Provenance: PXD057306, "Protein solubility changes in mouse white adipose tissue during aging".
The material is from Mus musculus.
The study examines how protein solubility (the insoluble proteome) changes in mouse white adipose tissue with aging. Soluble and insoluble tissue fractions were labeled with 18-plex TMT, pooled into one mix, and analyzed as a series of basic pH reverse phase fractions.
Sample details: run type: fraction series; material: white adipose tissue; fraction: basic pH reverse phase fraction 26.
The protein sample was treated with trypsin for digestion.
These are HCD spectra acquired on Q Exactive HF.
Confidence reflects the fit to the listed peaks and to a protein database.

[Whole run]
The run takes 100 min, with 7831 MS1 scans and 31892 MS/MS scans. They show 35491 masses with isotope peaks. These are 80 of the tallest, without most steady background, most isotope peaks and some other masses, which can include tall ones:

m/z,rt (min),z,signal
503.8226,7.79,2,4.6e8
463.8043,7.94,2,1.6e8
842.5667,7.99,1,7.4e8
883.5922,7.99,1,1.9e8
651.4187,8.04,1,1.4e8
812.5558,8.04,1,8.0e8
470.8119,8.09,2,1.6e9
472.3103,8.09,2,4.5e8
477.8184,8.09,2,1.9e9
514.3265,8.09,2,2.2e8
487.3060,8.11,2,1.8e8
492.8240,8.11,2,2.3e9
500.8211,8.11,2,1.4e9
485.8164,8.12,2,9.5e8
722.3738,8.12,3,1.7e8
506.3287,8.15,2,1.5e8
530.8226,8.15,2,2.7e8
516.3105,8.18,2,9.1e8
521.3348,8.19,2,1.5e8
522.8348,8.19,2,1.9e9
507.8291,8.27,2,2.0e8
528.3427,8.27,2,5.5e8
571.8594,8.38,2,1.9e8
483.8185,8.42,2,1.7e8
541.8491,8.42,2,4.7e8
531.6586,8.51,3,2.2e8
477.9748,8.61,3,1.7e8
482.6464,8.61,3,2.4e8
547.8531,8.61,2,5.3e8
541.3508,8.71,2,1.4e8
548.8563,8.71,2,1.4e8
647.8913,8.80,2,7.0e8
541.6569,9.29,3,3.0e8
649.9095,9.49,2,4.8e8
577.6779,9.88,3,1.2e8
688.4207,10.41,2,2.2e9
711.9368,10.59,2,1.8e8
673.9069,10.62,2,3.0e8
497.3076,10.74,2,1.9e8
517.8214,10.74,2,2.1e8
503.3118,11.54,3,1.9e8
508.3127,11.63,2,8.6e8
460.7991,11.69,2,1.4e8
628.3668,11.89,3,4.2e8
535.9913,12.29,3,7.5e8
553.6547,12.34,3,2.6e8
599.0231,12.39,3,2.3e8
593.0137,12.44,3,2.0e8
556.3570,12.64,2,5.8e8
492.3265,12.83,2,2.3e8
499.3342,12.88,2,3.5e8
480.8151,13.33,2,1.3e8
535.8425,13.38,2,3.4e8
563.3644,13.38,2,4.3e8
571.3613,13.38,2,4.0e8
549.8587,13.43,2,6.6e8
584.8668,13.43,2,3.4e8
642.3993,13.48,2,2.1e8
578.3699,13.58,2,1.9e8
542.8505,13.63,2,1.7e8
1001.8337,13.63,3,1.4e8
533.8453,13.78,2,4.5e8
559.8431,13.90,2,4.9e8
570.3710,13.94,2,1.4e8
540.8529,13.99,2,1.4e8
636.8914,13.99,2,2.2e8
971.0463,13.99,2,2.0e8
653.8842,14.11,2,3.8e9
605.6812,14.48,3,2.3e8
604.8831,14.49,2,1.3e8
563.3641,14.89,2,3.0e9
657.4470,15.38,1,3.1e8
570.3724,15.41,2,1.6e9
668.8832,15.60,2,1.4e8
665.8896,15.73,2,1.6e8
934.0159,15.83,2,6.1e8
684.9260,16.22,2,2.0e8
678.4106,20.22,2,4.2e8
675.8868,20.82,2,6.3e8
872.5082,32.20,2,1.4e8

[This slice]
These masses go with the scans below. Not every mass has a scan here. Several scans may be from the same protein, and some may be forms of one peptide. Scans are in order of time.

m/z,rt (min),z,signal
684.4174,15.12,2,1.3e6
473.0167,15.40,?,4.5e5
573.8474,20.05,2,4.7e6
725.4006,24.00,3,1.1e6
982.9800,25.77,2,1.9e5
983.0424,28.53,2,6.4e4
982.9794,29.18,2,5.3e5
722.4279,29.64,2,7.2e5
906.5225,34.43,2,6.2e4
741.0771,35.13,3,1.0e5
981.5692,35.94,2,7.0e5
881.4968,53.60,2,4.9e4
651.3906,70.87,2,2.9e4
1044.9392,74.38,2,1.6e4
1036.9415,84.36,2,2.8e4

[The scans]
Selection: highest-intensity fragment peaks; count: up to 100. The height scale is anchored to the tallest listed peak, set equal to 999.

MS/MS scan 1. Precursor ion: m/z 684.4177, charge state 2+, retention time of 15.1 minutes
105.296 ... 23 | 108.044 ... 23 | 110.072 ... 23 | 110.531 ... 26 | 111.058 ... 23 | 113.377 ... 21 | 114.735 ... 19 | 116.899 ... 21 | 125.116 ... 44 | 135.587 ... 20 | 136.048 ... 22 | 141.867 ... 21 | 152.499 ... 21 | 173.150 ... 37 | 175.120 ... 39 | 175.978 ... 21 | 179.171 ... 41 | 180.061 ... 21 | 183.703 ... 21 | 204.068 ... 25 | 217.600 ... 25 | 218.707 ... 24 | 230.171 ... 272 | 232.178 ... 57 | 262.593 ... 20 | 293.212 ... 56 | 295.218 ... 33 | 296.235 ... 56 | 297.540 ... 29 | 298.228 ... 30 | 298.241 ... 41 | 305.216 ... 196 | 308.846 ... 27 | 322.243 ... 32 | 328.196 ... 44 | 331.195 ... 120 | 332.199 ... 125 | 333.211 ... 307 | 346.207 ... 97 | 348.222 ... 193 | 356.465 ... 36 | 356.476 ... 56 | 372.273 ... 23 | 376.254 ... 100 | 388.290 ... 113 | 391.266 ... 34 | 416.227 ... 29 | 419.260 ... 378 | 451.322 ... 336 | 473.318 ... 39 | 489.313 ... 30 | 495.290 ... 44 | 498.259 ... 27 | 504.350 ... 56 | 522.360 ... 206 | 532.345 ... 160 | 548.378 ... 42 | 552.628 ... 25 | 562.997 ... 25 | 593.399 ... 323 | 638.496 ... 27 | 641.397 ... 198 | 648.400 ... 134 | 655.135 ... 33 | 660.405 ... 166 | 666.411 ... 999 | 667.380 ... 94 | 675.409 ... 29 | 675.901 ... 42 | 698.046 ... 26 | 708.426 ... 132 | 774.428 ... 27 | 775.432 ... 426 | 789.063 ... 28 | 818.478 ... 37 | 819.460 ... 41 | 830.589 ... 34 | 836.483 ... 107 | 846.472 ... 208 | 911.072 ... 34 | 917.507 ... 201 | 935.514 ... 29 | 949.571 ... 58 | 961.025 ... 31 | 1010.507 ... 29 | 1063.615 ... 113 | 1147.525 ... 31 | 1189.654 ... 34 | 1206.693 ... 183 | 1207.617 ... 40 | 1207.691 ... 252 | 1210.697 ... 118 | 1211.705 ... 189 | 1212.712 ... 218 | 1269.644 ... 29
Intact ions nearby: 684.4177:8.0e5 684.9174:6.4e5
Peak labels: 775.432: b4, 419.260: b1, 451.322: y1, 593.399: y3, 846.472: b5, 522.360: y2, 917.507: b6, 305.216: cleaved tag, 660.405: b3, 532.345: b2, 708.426: y4, 836.483: y5, 346.207: y4-NH3(2+), 949.571: y6, 504.350: a2, 675.901: precursor-NH3(2+), 819.460: y5-NH3, 818.478: y5-H2O, 391.266: a1, 675.409: precursor-H2O(2+)
Top candidate: (tmtpro)-NLQDAAK(tmtpro)
Posterior probability: 99%

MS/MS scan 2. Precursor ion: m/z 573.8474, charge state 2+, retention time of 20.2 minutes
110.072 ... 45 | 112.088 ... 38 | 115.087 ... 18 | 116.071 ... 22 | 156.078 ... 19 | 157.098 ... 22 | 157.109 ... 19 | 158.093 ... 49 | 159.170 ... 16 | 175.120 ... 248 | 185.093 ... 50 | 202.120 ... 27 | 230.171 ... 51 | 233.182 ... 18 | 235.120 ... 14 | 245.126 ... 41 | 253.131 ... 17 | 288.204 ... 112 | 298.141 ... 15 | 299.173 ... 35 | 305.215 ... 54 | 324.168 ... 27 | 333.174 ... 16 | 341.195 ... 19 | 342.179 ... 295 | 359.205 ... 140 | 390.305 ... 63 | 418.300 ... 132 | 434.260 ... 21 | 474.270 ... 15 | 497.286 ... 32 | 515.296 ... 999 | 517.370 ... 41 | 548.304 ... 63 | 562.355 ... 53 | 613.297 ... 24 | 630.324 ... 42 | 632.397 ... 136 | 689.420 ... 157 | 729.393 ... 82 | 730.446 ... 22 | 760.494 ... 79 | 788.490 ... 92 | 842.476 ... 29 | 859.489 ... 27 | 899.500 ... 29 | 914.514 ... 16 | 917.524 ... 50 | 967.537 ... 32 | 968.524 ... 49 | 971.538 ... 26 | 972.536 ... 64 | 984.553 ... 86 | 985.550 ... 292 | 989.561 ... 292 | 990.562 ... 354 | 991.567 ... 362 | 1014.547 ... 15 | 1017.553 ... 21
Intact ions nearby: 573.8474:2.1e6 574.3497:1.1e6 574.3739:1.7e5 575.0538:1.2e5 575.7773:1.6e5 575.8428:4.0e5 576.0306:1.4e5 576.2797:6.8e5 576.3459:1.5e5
Peak labels: 515.296: y5, 342.179: y3-NH3, 175.120: y1, 689.420: b4, 359.205: y3, 632.397: b3, 418.300: b1, 788.490: b5, 729.393: y7, 760.494: a5, 390.305: a1, 305.215: cleaved tag, 185.093: internal PS, 158.093: y1-NH3, 630.324: y6, 245.126: y2-NH3, 517.370: b2, 112.088: Imm-R-NH3, 497.286: y5-H2O, 613.297: y6-NH3, 157.098: internal GV, 341.195: y3-H2O, 157.109: y1-H2O
Top candidate: (tmtpro)-LVDGVPSR
Posterior probability: 99%

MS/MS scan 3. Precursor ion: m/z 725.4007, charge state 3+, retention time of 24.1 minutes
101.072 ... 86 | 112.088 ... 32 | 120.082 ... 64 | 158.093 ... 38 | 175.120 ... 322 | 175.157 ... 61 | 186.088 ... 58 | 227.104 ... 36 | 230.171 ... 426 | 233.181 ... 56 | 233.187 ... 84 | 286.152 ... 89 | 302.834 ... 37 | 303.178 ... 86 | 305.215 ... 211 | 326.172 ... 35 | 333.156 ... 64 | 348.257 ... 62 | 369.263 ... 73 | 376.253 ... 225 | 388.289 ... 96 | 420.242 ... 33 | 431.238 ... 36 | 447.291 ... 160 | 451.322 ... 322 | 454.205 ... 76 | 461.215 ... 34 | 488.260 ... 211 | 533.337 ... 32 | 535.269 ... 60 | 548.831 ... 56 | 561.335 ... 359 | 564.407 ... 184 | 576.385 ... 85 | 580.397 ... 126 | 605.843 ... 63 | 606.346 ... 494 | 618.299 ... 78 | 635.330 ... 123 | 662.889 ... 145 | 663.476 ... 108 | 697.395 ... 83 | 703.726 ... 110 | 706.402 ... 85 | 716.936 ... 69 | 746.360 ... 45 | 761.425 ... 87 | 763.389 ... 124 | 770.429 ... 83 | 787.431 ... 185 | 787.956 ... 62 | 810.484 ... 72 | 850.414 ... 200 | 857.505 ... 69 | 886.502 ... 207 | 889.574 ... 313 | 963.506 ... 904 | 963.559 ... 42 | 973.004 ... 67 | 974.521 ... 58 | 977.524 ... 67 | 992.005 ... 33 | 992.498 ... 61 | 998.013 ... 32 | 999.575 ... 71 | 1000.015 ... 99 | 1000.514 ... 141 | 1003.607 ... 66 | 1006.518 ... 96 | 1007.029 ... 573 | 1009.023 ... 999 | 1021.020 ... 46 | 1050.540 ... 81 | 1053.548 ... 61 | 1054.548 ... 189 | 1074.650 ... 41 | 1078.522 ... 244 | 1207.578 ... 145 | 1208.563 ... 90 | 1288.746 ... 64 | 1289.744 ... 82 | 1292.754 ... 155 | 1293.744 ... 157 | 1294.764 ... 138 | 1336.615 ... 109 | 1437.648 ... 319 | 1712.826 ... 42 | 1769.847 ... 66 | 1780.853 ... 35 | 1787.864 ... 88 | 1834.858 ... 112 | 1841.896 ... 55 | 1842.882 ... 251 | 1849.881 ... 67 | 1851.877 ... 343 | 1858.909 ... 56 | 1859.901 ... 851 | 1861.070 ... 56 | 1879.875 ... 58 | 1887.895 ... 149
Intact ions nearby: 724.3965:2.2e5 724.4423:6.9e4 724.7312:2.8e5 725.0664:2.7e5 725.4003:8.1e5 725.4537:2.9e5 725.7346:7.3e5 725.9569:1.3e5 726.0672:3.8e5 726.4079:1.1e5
Peak labels: 963.506: y8, 606.346: b5(2+), 175.120: y1, 305.215: cleaved tag, 1207.578: y10, 1336.615: y11, 120.082: Imm-F, 548.831: b4(2+), 158.093: y1-NH3, 112.088: Imm-R-NH3
Top candidate: (tmtpro)-TK(tmtpro)EEDGREAVEFR
Posterior probability: 90%

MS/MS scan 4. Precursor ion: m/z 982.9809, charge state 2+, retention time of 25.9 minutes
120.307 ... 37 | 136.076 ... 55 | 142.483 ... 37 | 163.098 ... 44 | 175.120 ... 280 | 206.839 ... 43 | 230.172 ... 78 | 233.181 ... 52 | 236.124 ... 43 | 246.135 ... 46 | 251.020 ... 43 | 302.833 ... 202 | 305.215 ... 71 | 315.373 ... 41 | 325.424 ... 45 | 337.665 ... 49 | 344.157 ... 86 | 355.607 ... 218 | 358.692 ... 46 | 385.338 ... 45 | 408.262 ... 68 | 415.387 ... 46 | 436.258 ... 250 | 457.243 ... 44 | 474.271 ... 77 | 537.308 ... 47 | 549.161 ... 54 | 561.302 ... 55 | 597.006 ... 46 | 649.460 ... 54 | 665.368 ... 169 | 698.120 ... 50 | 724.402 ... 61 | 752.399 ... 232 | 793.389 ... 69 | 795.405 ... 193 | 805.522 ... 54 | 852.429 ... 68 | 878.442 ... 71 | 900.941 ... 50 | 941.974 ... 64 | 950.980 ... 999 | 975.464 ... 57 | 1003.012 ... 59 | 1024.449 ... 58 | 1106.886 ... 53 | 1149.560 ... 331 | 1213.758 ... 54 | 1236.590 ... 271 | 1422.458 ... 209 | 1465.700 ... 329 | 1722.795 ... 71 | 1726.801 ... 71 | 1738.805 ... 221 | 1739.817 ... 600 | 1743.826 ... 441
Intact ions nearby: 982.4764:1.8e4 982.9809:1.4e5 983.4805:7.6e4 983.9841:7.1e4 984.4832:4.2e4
Peak labels: 950.980: precursor-CH4SO(2+), 1149.560: y11-CH4SO, 1465.700: y14-CH4SO, 175.120: y1, 1236.590: y12-CH4SO, 436.258: b1, 752.399: b4, 795.405: y7, 665.368: b3, 344.157: y3-NH3, 474.271: y4, 878.442: y8-CH4SO, 305.215: cleaved tag, 408.262: a1, 724.402: a4, 561.302: y5, 136.076: Imm-Y, 537.308: b2, 457.243: y4-NH3
Top candidate: (tmtpro)-MTQSPSSM(ox)YASLGER
Posterior probability: 99%

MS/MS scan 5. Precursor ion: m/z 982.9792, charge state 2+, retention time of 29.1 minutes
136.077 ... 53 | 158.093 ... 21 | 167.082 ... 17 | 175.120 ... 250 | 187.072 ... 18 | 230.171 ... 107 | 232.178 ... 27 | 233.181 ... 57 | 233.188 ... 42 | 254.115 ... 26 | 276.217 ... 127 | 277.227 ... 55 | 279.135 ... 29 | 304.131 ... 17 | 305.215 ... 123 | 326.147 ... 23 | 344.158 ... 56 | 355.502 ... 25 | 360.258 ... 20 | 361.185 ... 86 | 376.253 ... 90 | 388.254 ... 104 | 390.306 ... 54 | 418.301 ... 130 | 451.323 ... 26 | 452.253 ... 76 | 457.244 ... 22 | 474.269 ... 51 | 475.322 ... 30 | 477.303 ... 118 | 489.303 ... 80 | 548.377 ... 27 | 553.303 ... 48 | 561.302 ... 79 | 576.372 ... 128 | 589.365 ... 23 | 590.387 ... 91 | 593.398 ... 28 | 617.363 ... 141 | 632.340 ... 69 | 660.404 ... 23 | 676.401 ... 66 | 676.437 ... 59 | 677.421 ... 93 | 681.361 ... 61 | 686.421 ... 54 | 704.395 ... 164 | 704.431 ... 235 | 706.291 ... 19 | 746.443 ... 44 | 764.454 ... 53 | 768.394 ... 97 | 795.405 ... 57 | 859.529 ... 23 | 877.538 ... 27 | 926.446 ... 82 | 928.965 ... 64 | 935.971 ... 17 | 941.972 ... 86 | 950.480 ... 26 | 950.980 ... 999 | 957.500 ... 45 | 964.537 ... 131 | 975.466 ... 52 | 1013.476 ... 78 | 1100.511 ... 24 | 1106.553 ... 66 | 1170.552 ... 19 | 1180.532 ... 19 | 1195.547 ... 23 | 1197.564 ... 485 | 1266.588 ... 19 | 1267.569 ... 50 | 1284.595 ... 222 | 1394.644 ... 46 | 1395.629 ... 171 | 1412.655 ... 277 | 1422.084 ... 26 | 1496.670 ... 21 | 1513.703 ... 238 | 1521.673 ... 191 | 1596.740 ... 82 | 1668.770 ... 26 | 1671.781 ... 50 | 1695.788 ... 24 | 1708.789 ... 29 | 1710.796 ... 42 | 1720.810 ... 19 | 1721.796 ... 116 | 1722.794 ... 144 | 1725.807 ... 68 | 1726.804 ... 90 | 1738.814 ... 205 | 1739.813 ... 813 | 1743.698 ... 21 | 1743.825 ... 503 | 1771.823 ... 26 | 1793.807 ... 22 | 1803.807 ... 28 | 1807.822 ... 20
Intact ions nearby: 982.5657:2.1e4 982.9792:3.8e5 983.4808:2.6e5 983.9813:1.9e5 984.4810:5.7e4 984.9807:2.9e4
The same precursor as scan 4, but 3 min later. A modification may sit on another residue here, which would move the fragments between the two sites. Recurring here: scan 4's y1, y4, y5 and y7.
Peak labels: 950.980: precursor-CH4SO(2+), 1197.564: y11, 1412.655: y13, 175.120: y1, 1513.703: y14, 1284.595: y12, 1395.629: y13-NH3, 704.395: b4-CH4SO, 617.363: b3-CH4SO, 305.215: cleaved tag, 768.394: b4, 361.185: y3, 926.446: y8, 489.303: b2-CH4SO, 561.302: y5, 1013.476: y9, 452.253: b1, 632.340: y6, 1106.553: b8-CH4SO, 681.361: b3, 795.405: y7, 344.158: y3-NH3, 136.077: Imm-Y, 474.269: y4, 1267.569: y12-NH3, 553.303: b2, 1394.644: y13-H2O, 1100.511: y10, 457.244: y4-NH3, 1496.670: y14-NH3, 158.093: y1-NH3, 1266.588: y12-H2O, 1180.532: y11-NH3, 1170.552: b8
Top candidate: (tmtpro)-M(ox)TQSPSSMYASLGER
Posterior probability: 99%

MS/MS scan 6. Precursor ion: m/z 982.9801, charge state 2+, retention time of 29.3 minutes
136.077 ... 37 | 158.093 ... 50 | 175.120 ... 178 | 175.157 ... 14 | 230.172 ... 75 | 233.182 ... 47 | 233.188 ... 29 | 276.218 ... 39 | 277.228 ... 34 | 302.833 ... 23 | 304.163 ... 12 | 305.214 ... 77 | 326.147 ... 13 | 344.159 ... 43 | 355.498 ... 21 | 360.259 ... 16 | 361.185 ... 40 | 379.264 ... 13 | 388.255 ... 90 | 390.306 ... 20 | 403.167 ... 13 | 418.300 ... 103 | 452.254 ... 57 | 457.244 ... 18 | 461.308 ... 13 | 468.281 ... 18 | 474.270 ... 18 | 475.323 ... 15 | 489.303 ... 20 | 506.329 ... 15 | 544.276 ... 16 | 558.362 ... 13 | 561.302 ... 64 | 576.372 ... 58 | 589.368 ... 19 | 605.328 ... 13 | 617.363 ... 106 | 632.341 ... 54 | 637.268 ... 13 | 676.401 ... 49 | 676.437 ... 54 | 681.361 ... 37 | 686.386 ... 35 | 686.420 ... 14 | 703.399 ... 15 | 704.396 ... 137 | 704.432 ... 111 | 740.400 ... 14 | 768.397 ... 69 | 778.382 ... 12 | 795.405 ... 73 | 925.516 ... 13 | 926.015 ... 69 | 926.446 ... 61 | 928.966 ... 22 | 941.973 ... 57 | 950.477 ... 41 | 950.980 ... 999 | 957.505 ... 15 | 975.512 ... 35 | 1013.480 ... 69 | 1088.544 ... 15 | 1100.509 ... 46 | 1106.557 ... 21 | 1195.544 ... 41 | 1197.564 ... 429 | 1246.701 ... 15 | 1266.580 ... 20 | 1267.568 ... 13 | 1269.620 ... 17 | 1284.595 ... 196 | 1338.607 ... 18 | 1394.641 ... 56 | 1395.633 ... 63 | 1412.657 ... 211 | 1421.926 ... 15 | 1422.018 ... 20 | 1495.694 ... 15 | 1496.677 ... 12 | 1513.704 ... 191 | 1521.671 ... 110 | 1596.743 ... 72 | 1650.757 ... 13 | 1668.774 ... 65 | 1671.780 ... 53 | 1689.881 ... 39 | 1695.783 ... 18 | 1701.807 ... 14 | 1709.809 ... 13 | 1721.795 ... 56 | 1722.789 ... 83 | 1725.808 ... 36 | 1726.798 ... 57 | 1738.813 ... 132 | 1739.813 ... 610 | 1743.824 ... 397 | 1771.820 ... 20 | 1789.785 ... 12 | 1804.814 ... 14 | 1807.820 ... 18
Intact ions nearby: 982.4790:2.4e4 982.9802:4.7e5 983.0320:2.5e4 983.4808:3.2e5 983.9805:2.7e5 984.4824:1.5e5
The same precursor as scan 4, but 3 min later. A modification may sit on another residue here, which would move the fragments between the two sites. Shared peaks include scan 4's y1, y4, y5 and y7.
Peak labels: 950.980: precursor-CH4SO(2+), 1197.564: y11, 1412.657: y13, 1284.595: y12, 1513.704: y14, 175.120: y1, 704.396: b4-CH4SO, 617.363: b3-CH4SO, 305.214: cleaved tag, 795.405: y7, 1013.480: y9, 768.397: b4, 561.302: y5, 1395.633: y13-NH3, 926.446: y8, 452.254: b1, 1394.641: y13-H2O, 632.341: y6, 158.093: y1-NH3, 1100.509: y10, 344.159: y3-NH3, 361.185: y3, 681.361: b3, 136.077: Imm-Y, 975.512: b7-CH4SO, 1106.557: b8-CH4SO, 1266.580: y12-H2O, 489.303: b2-CH4SO, 474.270: y4, 457.244: y4-NH3, 1269.620: b9-CH4SO, 544.276: y5-NH3, 1495.694: y14-H2O, 740.400: a4, 403.167: internal PSSM, 637.268: internal PSSMYA, 1267.568: y12-NH3, 1496.677: y14-NH3, 304.163: y2, 778.382: y7-NH3
Top candidate: (tmtpro)-M(ox)TQSPSSMYASLGER
Posterior probability: 99%

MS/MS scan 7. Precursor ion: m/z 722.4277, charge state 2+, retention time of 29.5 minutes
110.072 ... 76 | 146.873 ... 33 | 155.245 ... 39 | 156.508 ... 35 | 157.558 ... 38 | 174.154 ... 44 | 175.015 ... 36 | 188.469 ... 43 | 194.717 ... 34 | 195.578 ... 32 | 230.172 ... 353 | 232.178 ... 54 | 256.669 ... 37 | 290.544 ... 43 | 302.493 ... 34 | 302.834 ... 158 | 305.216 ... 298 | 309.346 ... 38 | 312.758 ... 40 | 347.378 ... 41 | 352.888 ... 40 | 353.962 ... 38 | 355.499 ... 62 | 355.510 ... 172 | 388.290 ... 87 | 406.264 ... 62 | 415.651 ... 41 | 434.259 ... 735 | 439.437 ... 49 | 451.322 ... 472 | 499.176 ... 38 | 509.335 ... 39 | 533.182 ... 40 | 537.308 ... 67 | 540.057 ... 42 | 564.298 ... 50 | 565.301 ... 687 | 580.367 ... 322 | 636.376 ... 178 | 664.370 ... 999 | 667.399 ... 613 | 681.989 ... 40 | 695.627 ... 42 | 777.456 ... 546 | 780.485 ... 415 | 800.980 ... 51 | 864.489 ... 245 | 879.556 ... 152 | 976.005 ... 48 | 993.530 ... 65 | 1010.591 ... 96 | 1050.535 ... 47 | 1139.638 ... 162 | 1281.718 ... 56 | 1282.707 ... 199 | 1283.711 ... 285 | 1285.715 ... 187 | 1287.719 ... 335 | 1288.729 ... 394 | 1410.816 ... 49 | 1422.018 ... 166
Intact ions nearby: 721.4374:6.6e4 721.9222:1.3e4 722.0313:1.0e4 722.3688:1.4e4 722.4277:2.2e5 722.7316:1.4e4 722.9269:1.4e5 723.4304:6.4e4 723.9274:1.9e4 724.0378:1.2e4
Peak labels: 664.370: b3, 434.259: b1, 565.301: b2, 667.399: y3, 777.456: b4, 451.322: y1, 780.485: y4, 580.367: y2, 305.216: cleaved tag, 864.489: b5, 636.376: a3, 879.556: y5, 1010.591: y6, 537.308: a2, 993.530: b6, 406.264: a1
Top candidate: (tmtpro)-EMVLSEK(tmtpro)
Posterior probability: 99%

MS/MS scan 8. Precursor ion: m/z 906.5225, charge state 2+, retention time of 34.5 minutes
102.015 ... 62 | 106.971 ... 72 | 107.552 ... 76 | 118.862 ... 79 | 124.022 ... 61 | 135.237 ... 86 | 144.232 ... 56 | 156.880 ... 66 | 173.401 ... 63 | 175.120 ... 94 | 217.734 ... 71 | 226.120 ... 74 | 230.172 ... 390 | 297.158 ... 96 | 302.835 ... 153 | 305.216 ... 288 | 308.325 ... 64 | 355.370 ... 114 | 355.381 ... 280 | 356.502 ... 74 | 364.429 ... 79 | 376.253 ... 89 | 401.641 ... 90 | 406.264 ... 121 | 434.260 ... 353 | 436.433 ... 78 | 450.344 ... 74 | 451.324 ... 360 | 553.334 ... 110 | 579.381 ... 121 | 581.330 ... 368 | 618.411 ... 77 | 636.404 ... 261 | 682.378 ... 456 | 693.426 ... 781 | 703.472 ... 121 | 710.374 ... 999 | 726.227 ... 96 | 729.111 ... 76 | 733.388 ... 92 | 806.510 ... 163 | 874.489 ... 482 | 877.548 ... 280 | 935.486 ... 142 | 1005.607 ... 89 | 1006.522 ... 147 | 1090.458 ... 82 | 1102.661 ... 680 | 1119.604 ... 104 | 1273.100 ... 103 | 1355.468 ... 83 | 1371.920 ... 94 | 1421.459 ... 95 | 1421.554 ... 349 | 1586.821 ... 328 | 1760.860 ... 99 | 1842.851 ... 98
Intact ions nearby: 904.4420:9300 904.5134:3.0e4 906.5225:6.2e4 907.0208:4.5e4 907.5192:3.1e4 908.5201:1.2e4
Peak labels: 710.374: b3, 693.426: y5, 1102.661: y9, 682.378: a3, 581.330: b2, 451.324: y1, 434.260: b1, 305.216: cleaved tag, 877.548: y7, 636.404: y4, 806.510: y6, 1006.522: b6, 935.486: b5, 579.381: y3, 406.264: a1, 553.334: a2, 1119.604: b7, 297.158: internal PQA, 1005.607: y8, 226.120: internal PQ
Top candidate: (tmtpro)-EFEPQAIGGGAK(tmtpro)
Posterior probability: 90%

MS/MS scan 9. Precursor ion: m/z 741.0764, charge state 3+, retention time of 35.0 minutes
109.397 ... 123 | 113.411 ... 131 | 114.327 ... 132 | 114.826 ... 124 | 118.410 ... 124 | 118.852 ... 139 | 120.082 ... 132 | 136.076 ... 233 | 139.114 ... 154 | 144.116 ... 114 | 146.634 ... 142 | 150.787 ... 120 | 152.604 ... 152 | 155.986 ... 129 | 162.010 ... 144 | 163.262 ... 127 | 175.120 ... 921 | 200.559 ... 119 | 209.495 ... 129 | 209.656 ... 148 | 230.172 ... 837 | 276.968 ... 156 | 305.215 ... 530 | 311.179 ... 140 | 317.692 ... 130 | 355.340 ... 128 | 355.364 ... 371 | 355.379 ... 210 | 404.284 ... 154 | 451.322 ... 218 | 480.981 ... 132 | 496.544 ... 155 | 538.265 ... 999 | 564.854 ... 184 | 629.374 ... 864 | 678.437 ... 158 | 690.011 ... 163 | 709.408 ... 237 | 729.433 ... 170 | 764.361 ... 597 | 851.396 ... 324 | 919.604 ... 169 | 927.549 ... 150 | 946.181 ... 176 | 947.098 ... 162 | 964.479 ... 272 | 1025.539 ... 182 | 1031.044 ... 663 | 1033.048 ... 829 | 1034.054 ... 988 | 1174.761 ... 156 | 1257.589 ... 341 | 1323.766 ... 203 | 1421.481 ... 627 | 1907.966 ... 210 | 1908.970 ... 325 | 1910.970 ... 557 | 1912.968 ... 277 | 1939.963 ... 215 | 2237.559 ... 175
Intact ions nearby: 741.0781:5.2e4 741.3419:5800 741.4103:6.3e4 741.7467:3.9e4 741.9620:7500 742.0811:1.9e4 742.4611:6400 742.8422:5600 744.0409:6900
Peak labels: 538.265: y4, 175.120: y1, 629.374: b5(2+), 764.361: y6, 305.215: cleaved tag, 851.396: y7, 964.479: y8, 136.076: Imm-Y, 564.854: b4(2+), 729.433: b7(2+), 404.284: b1
Top candidate: (tmtpro)-VEK(tmtpro)YEISPEAYER
Posterior probability: 99%

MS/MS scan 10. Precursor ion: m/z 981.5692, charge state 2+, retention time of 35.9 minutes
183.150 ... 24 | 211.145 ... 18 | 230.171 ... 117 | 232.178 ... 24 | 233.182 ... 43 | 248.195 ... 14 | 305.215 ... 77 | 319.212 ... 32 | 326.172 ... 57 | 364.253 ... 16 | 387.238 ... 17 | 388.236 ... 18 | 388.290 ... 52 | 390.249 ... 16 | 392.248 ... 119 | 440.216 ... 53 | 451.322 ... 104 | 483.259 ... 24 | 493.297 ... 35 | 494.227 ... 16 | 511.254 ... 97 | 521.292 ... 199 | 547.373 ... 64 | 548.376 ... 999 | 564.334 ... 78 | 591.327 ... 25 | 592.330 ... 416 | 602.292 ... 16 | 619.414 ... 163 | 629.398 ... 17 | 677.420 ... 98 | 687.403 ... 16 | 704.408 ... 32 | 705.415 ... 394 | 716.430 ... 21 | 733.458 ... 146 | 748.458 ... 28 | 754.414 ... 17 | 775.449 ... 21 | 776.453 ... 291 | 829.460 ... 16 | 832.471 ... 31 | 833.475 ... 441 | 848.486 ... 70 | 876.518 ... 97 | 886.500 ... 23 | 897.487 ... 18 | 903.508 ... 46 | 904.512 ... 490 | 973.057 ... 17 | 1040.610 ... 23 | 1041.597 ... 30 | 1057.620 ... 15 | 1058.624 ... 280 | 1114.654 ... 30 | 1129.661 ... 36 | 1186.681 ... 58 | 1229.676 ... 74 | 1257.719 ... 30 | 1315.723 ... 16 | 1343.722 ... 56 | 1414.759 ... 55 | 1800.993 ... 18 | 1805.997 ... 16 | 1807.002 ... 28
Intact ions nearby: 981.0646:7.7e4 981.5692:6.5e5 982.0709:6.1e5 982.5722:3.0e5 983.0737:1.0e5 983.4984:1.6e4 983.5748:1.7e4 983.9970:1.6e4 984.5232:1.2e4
Peak labels: 548.376: y2, 904.512: b7, 833.475: b6, 592.330: b3, 705.415: b4, 776.453: b5, 1058.624: y7, 521.292: b2, 619.414: y3, 733.458: y4, 392.248: b1, 451.322: y1, 677.420: a4, 511.254: internal PLDNA, 876.518: a7, 564.334: a3, 305.215: cleaved tag, 1229.676: b10, 848.486: y5, 1186.681: y9, 326.172: internal PLD, 1343.722: b11, 1414.759: b12, 440.216: internal PLDN, 1129.661: y8, 493.297: a2, 1041.597: y7-NH3, 1257.719: y10, 1114.654: b9, 748.458: a5, 183.150: internal PL-CO, 886.500: b7-H2O, 1040.610: y7-H2O, 716.430: y4-NH3, 211.145: internal PL, 973.057: precursor-NH3(2+), 364.253: a1, 687.403: b4-H2O, 1315.723: a11
Top candidate: (tmtpro)-SEALAGAPLDNAPK(tmtpro)
Posterior probability: 99%

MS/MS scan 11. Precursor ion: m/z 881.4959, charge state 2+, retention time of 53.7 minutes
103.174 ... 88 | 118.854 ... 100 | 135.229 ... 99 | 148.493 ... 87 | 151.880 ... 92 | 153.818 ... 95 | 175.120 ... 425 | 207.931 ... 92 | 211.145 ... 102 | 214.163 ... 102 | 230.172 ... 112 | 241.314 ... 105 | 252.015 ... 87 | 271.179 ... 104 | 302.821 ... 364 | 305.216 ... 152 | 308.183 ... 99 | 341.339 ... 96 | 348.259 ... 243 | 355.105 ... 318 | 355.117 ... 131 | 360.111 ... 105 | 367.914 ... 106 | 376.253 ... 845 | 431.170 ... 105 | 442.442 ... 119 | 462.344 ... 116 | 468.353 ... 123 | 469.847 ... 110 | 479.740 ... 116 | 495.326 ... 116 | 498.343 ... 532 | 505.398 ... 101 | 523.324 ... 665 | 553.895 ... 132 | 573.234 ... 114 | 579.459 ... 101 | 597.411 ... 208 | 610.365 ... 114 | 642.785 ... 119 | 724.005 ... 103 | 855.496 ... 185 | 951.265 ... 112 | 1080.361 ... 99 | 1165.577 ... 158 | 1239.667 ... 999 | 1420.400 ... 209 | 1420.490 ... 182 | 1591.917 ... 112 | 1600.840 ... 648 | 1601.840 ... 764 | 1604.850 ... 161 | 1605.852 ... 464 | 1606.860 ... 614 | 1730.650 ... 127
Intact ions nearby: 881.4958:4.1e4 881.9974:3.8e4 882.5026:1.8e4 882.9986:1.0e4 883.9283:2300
Peak labels: 1239.667: y11, 376.253: b1, 523.324: b2, 498.343: y4, 175.120: y1, 348.259: a1, 597.411: y5, 855.496: y7, 1165.577: b8, 305.216: cleaved tag, 495.326: a2, 271.179: y2-NH3
Top candidate: (tmtpro)-AFPGTEEEVPILR
Posterior probability: 99%

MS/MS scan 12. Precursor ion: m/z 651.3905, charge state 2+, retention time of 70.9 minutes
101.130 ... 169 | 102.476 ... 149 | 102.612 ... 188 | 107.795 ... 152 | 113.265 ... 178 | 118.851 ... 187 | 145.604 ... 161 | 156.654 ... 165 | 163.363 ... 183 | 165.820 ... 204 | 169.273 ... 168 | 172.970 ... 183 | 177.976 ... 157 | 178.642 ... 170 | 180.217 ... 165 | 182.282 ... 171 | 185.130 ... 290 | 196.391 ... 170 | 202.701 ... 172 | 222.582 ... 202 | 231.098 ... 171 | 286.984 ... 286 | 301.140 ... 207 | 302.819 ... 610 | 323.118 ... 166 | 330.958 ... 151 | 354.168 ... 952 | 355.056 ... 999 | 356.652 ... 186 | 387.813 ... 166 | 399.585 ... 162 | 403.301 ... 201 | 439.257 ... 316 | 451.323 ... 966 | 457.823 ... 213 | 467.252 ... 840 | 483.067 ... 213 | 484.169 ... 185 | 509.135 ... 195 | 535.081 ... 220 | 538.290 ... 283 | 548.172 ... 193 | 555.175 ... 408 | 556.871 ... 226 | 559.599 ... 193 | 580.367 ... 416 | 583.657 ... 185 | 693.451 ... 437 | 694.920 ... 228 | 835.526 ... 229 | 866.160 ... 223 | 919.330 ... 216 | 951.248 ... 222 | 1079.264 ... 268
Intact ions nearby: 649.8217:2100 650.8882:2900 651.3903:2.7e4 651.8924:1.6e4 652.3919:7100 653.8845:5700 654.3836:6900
Peak labels: no assignments
Top candidate: none found

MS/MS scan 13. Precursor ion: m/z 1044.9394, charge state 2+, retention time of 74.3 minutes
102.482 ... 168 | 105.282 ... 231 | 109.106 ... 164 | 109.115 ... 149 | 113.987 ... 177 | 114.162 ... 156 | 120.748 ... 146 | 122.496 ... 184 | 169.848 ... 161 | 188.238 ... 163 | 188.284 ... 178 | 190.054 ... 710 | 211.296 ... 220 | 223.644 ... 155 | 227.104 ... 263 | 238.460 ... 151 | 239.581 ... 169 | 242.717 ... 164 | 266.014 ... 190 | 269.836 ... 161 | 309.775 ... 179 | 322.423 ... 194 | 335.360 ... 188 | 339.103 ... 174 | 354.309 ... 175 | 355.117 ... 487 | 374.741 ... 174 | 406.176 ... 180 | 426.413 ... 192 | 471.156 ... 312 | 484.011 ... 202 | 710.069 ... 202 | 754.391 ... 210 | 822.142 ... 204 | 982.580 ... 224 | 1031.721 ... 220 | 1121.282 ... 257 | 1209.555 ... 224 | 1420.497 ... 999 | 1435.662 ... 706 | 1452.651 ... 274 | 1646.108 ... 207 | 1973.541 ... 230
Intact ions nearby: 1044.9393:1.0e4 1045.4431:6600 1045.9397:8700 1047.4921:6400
Peak labels: 190.054: b1, 1435.662: y11, 1209.555: y9, 754.391: y6
Top candidate: (ac)-M(ox)ETSM(ox)PEYYEVFGEFR
Posterior probability: 90%

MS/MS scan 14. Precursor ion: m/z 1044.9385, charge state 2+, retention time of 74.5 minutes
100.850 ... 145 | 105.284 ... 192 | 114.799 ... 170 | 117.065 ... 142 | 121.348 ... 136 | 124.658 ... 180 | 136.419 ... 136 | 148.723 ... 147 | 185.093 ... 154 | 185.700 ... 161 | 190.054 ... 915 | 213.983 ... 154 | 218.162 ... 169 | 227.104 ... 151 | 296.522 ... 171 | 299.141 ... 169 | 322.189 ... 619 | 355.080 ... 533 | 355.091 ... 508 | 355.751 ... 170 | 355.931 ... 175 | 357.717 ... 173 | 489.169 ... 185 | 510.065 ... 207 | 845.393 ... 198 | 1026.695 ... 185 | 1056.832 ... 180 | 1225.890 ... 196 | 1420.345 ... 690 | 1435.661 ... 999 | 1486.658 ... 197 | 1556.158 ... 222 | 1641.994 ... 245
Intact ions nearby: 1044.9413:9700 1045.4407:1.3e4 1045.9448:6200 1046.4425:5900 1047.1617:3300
Peak labels: 1435.661: y11, 190.054: b1, 322.189: y2, 489.169: b4-H2O
Top candidate: (ac)-M(ox)ETSM(ox)PEYYEVFGEFR
Posterior probability: 60%

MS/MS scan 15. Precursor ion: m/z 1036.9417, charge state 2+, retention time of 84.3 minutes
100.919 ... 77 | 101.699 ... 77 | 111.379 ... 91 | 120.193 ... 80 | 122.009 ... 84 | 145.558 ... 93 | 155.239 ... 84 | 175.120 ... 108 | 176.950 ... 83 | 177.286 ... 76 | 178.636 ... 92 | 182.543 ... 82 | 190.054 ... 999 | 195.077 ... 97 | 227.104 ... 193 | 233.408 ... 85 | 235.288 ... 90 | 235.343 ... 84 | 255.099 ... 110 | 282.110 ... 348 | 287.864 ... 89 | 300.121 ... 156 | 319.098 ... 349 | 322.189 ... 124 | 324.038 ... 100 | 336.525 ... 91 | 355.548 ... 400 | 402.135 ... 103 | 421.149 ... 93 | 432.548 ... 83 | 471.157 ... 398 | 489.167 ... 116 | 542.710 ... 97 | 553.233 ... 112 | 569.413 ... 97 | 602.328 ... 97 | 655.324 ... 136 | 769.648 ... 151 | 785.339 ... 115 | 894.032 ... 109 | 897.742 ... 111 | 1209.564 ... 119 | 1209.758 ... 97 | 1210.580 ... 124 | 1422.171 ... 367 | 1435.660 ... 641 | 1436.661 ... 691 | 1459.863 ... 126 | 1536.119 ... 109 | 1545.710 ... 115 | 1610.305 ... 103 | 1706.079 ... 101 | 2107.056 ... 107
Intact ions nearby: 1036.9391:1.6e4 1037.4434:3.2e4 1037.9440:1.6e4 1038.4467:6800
Compared with scan 13, the neutral mass is about 16.00 Da lighter. Shared peaks include scan 13's b1, y9 and y11.
Peak labels: 190.054: b1, 1436.661: y11 M+1, 1435.660: y11, 319.098: b2, 655.324: y5, 322.189: y2, 1209.564: y9, 489.167: b4-H2O, 553.233: internal PEYY, 255.099: b2-CH4SO, 175.120: y1, 402.135: b3-H2O
Top candidate: (ac)-M(ox)ETSMPEYYEVFGEFR
Posterior probability: 90%

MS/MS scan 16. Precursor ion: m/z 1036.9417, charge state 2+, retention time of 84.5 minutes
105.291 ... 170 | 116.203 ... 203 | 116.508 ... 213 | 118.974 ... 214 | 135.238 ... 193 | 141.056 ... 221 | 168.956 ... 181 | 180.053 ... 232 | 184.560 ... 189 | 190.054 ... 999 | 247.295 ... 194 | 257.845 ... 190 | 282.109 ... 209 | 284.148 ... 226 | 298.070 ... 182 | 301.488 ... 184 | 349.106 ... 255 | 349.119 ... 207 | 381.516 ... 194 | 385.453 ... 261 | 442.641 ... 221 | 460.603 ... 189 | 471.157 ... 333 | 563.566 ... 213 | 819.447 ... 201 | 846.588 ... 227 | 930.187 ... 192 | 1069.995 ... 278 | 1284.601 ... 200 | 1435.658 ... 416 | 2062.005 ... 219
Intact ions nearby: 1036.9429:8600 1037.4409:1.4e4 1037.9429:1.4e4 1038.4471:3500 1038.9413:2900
Peak labels: 190.054: b1, 1435.658: y11
Top candidate: (ac)-M(ox)ETSMPEYYEVFGEFR
Posterior probability: 45%
Next best: (ac)-METSM(ox)PEYYEVFGEFR (10%)

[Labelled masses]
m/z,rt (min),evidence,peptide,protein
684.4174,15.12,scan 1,(tmtpro)-NLQDAAK(tmtpro),Syne1
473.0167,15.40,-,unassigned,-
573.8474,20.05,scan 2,(tmtpro)-LVDGVPSR,Anti-colorectal carcinoma light chain (Q7TS98)
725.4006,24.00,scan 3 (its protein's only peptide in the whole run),(tmtpro)-TK(tmtpro)EEDGREAVEFR,Pacc1 (rests on one peptide)
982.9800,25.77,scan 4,(tmtpro)-MTQSPSSM(ox)YASLGER,Anti-colorectal carcinoma light chain (Q7TS98)
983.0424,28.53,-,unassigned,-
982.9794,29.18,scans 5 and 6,(tmtpro)-M(ox)TQSPSSMYASLGER,Anti-colorectal carcinoma light chain (Q7TS98)
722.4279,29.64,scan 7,(tmtpro)-EMVLSEK(tmtpro),Magt1
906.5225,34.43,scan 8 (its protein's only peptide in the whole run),(tmtpro)-EFEPQAIGGGAK(tmtpro),Scfd2 (rests on one peptide)
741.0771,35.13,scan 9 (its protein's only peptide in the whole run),(tmtpro)-VEK(tmtpro)YEISPEAYER,Tbcb (rests on one peptide)
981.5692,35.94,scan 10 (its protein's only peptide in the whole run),(tmtpro)-SEALAGAPLDNAPK(tmtpro),Mrpl12 (rests on one peptide)
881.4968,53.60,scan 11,(tmtpro)-AFPGTEEEVPILR,Syne1
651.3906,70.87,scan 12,unassigned,-
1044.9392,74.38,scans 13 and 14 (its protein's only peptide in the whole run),(ac)-M(ox)ETSM(ox)PEYYEVFGEFR,Sult1e1 (rests on one peptide)
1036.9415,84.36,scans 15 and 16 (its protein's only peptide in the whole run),(ac)-M(ox)ETSMPEYYEVFGEFR,Sult1e1 (rests on one peptide)

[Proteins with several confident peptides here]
- Scans 1 and 11: 2 peptides of Nesprin-1 (Syne1, Q6ZWR6). These scans cover residues 5281-5293 and 5624-5630 of its 8799 residues.
- Scans 2, 4, 5 and 6: 2 peptides of Anti-colorectal carcinoma light chain (Q7TS98). These scans cover residues 26-40 and 76-83 of its 236 residues.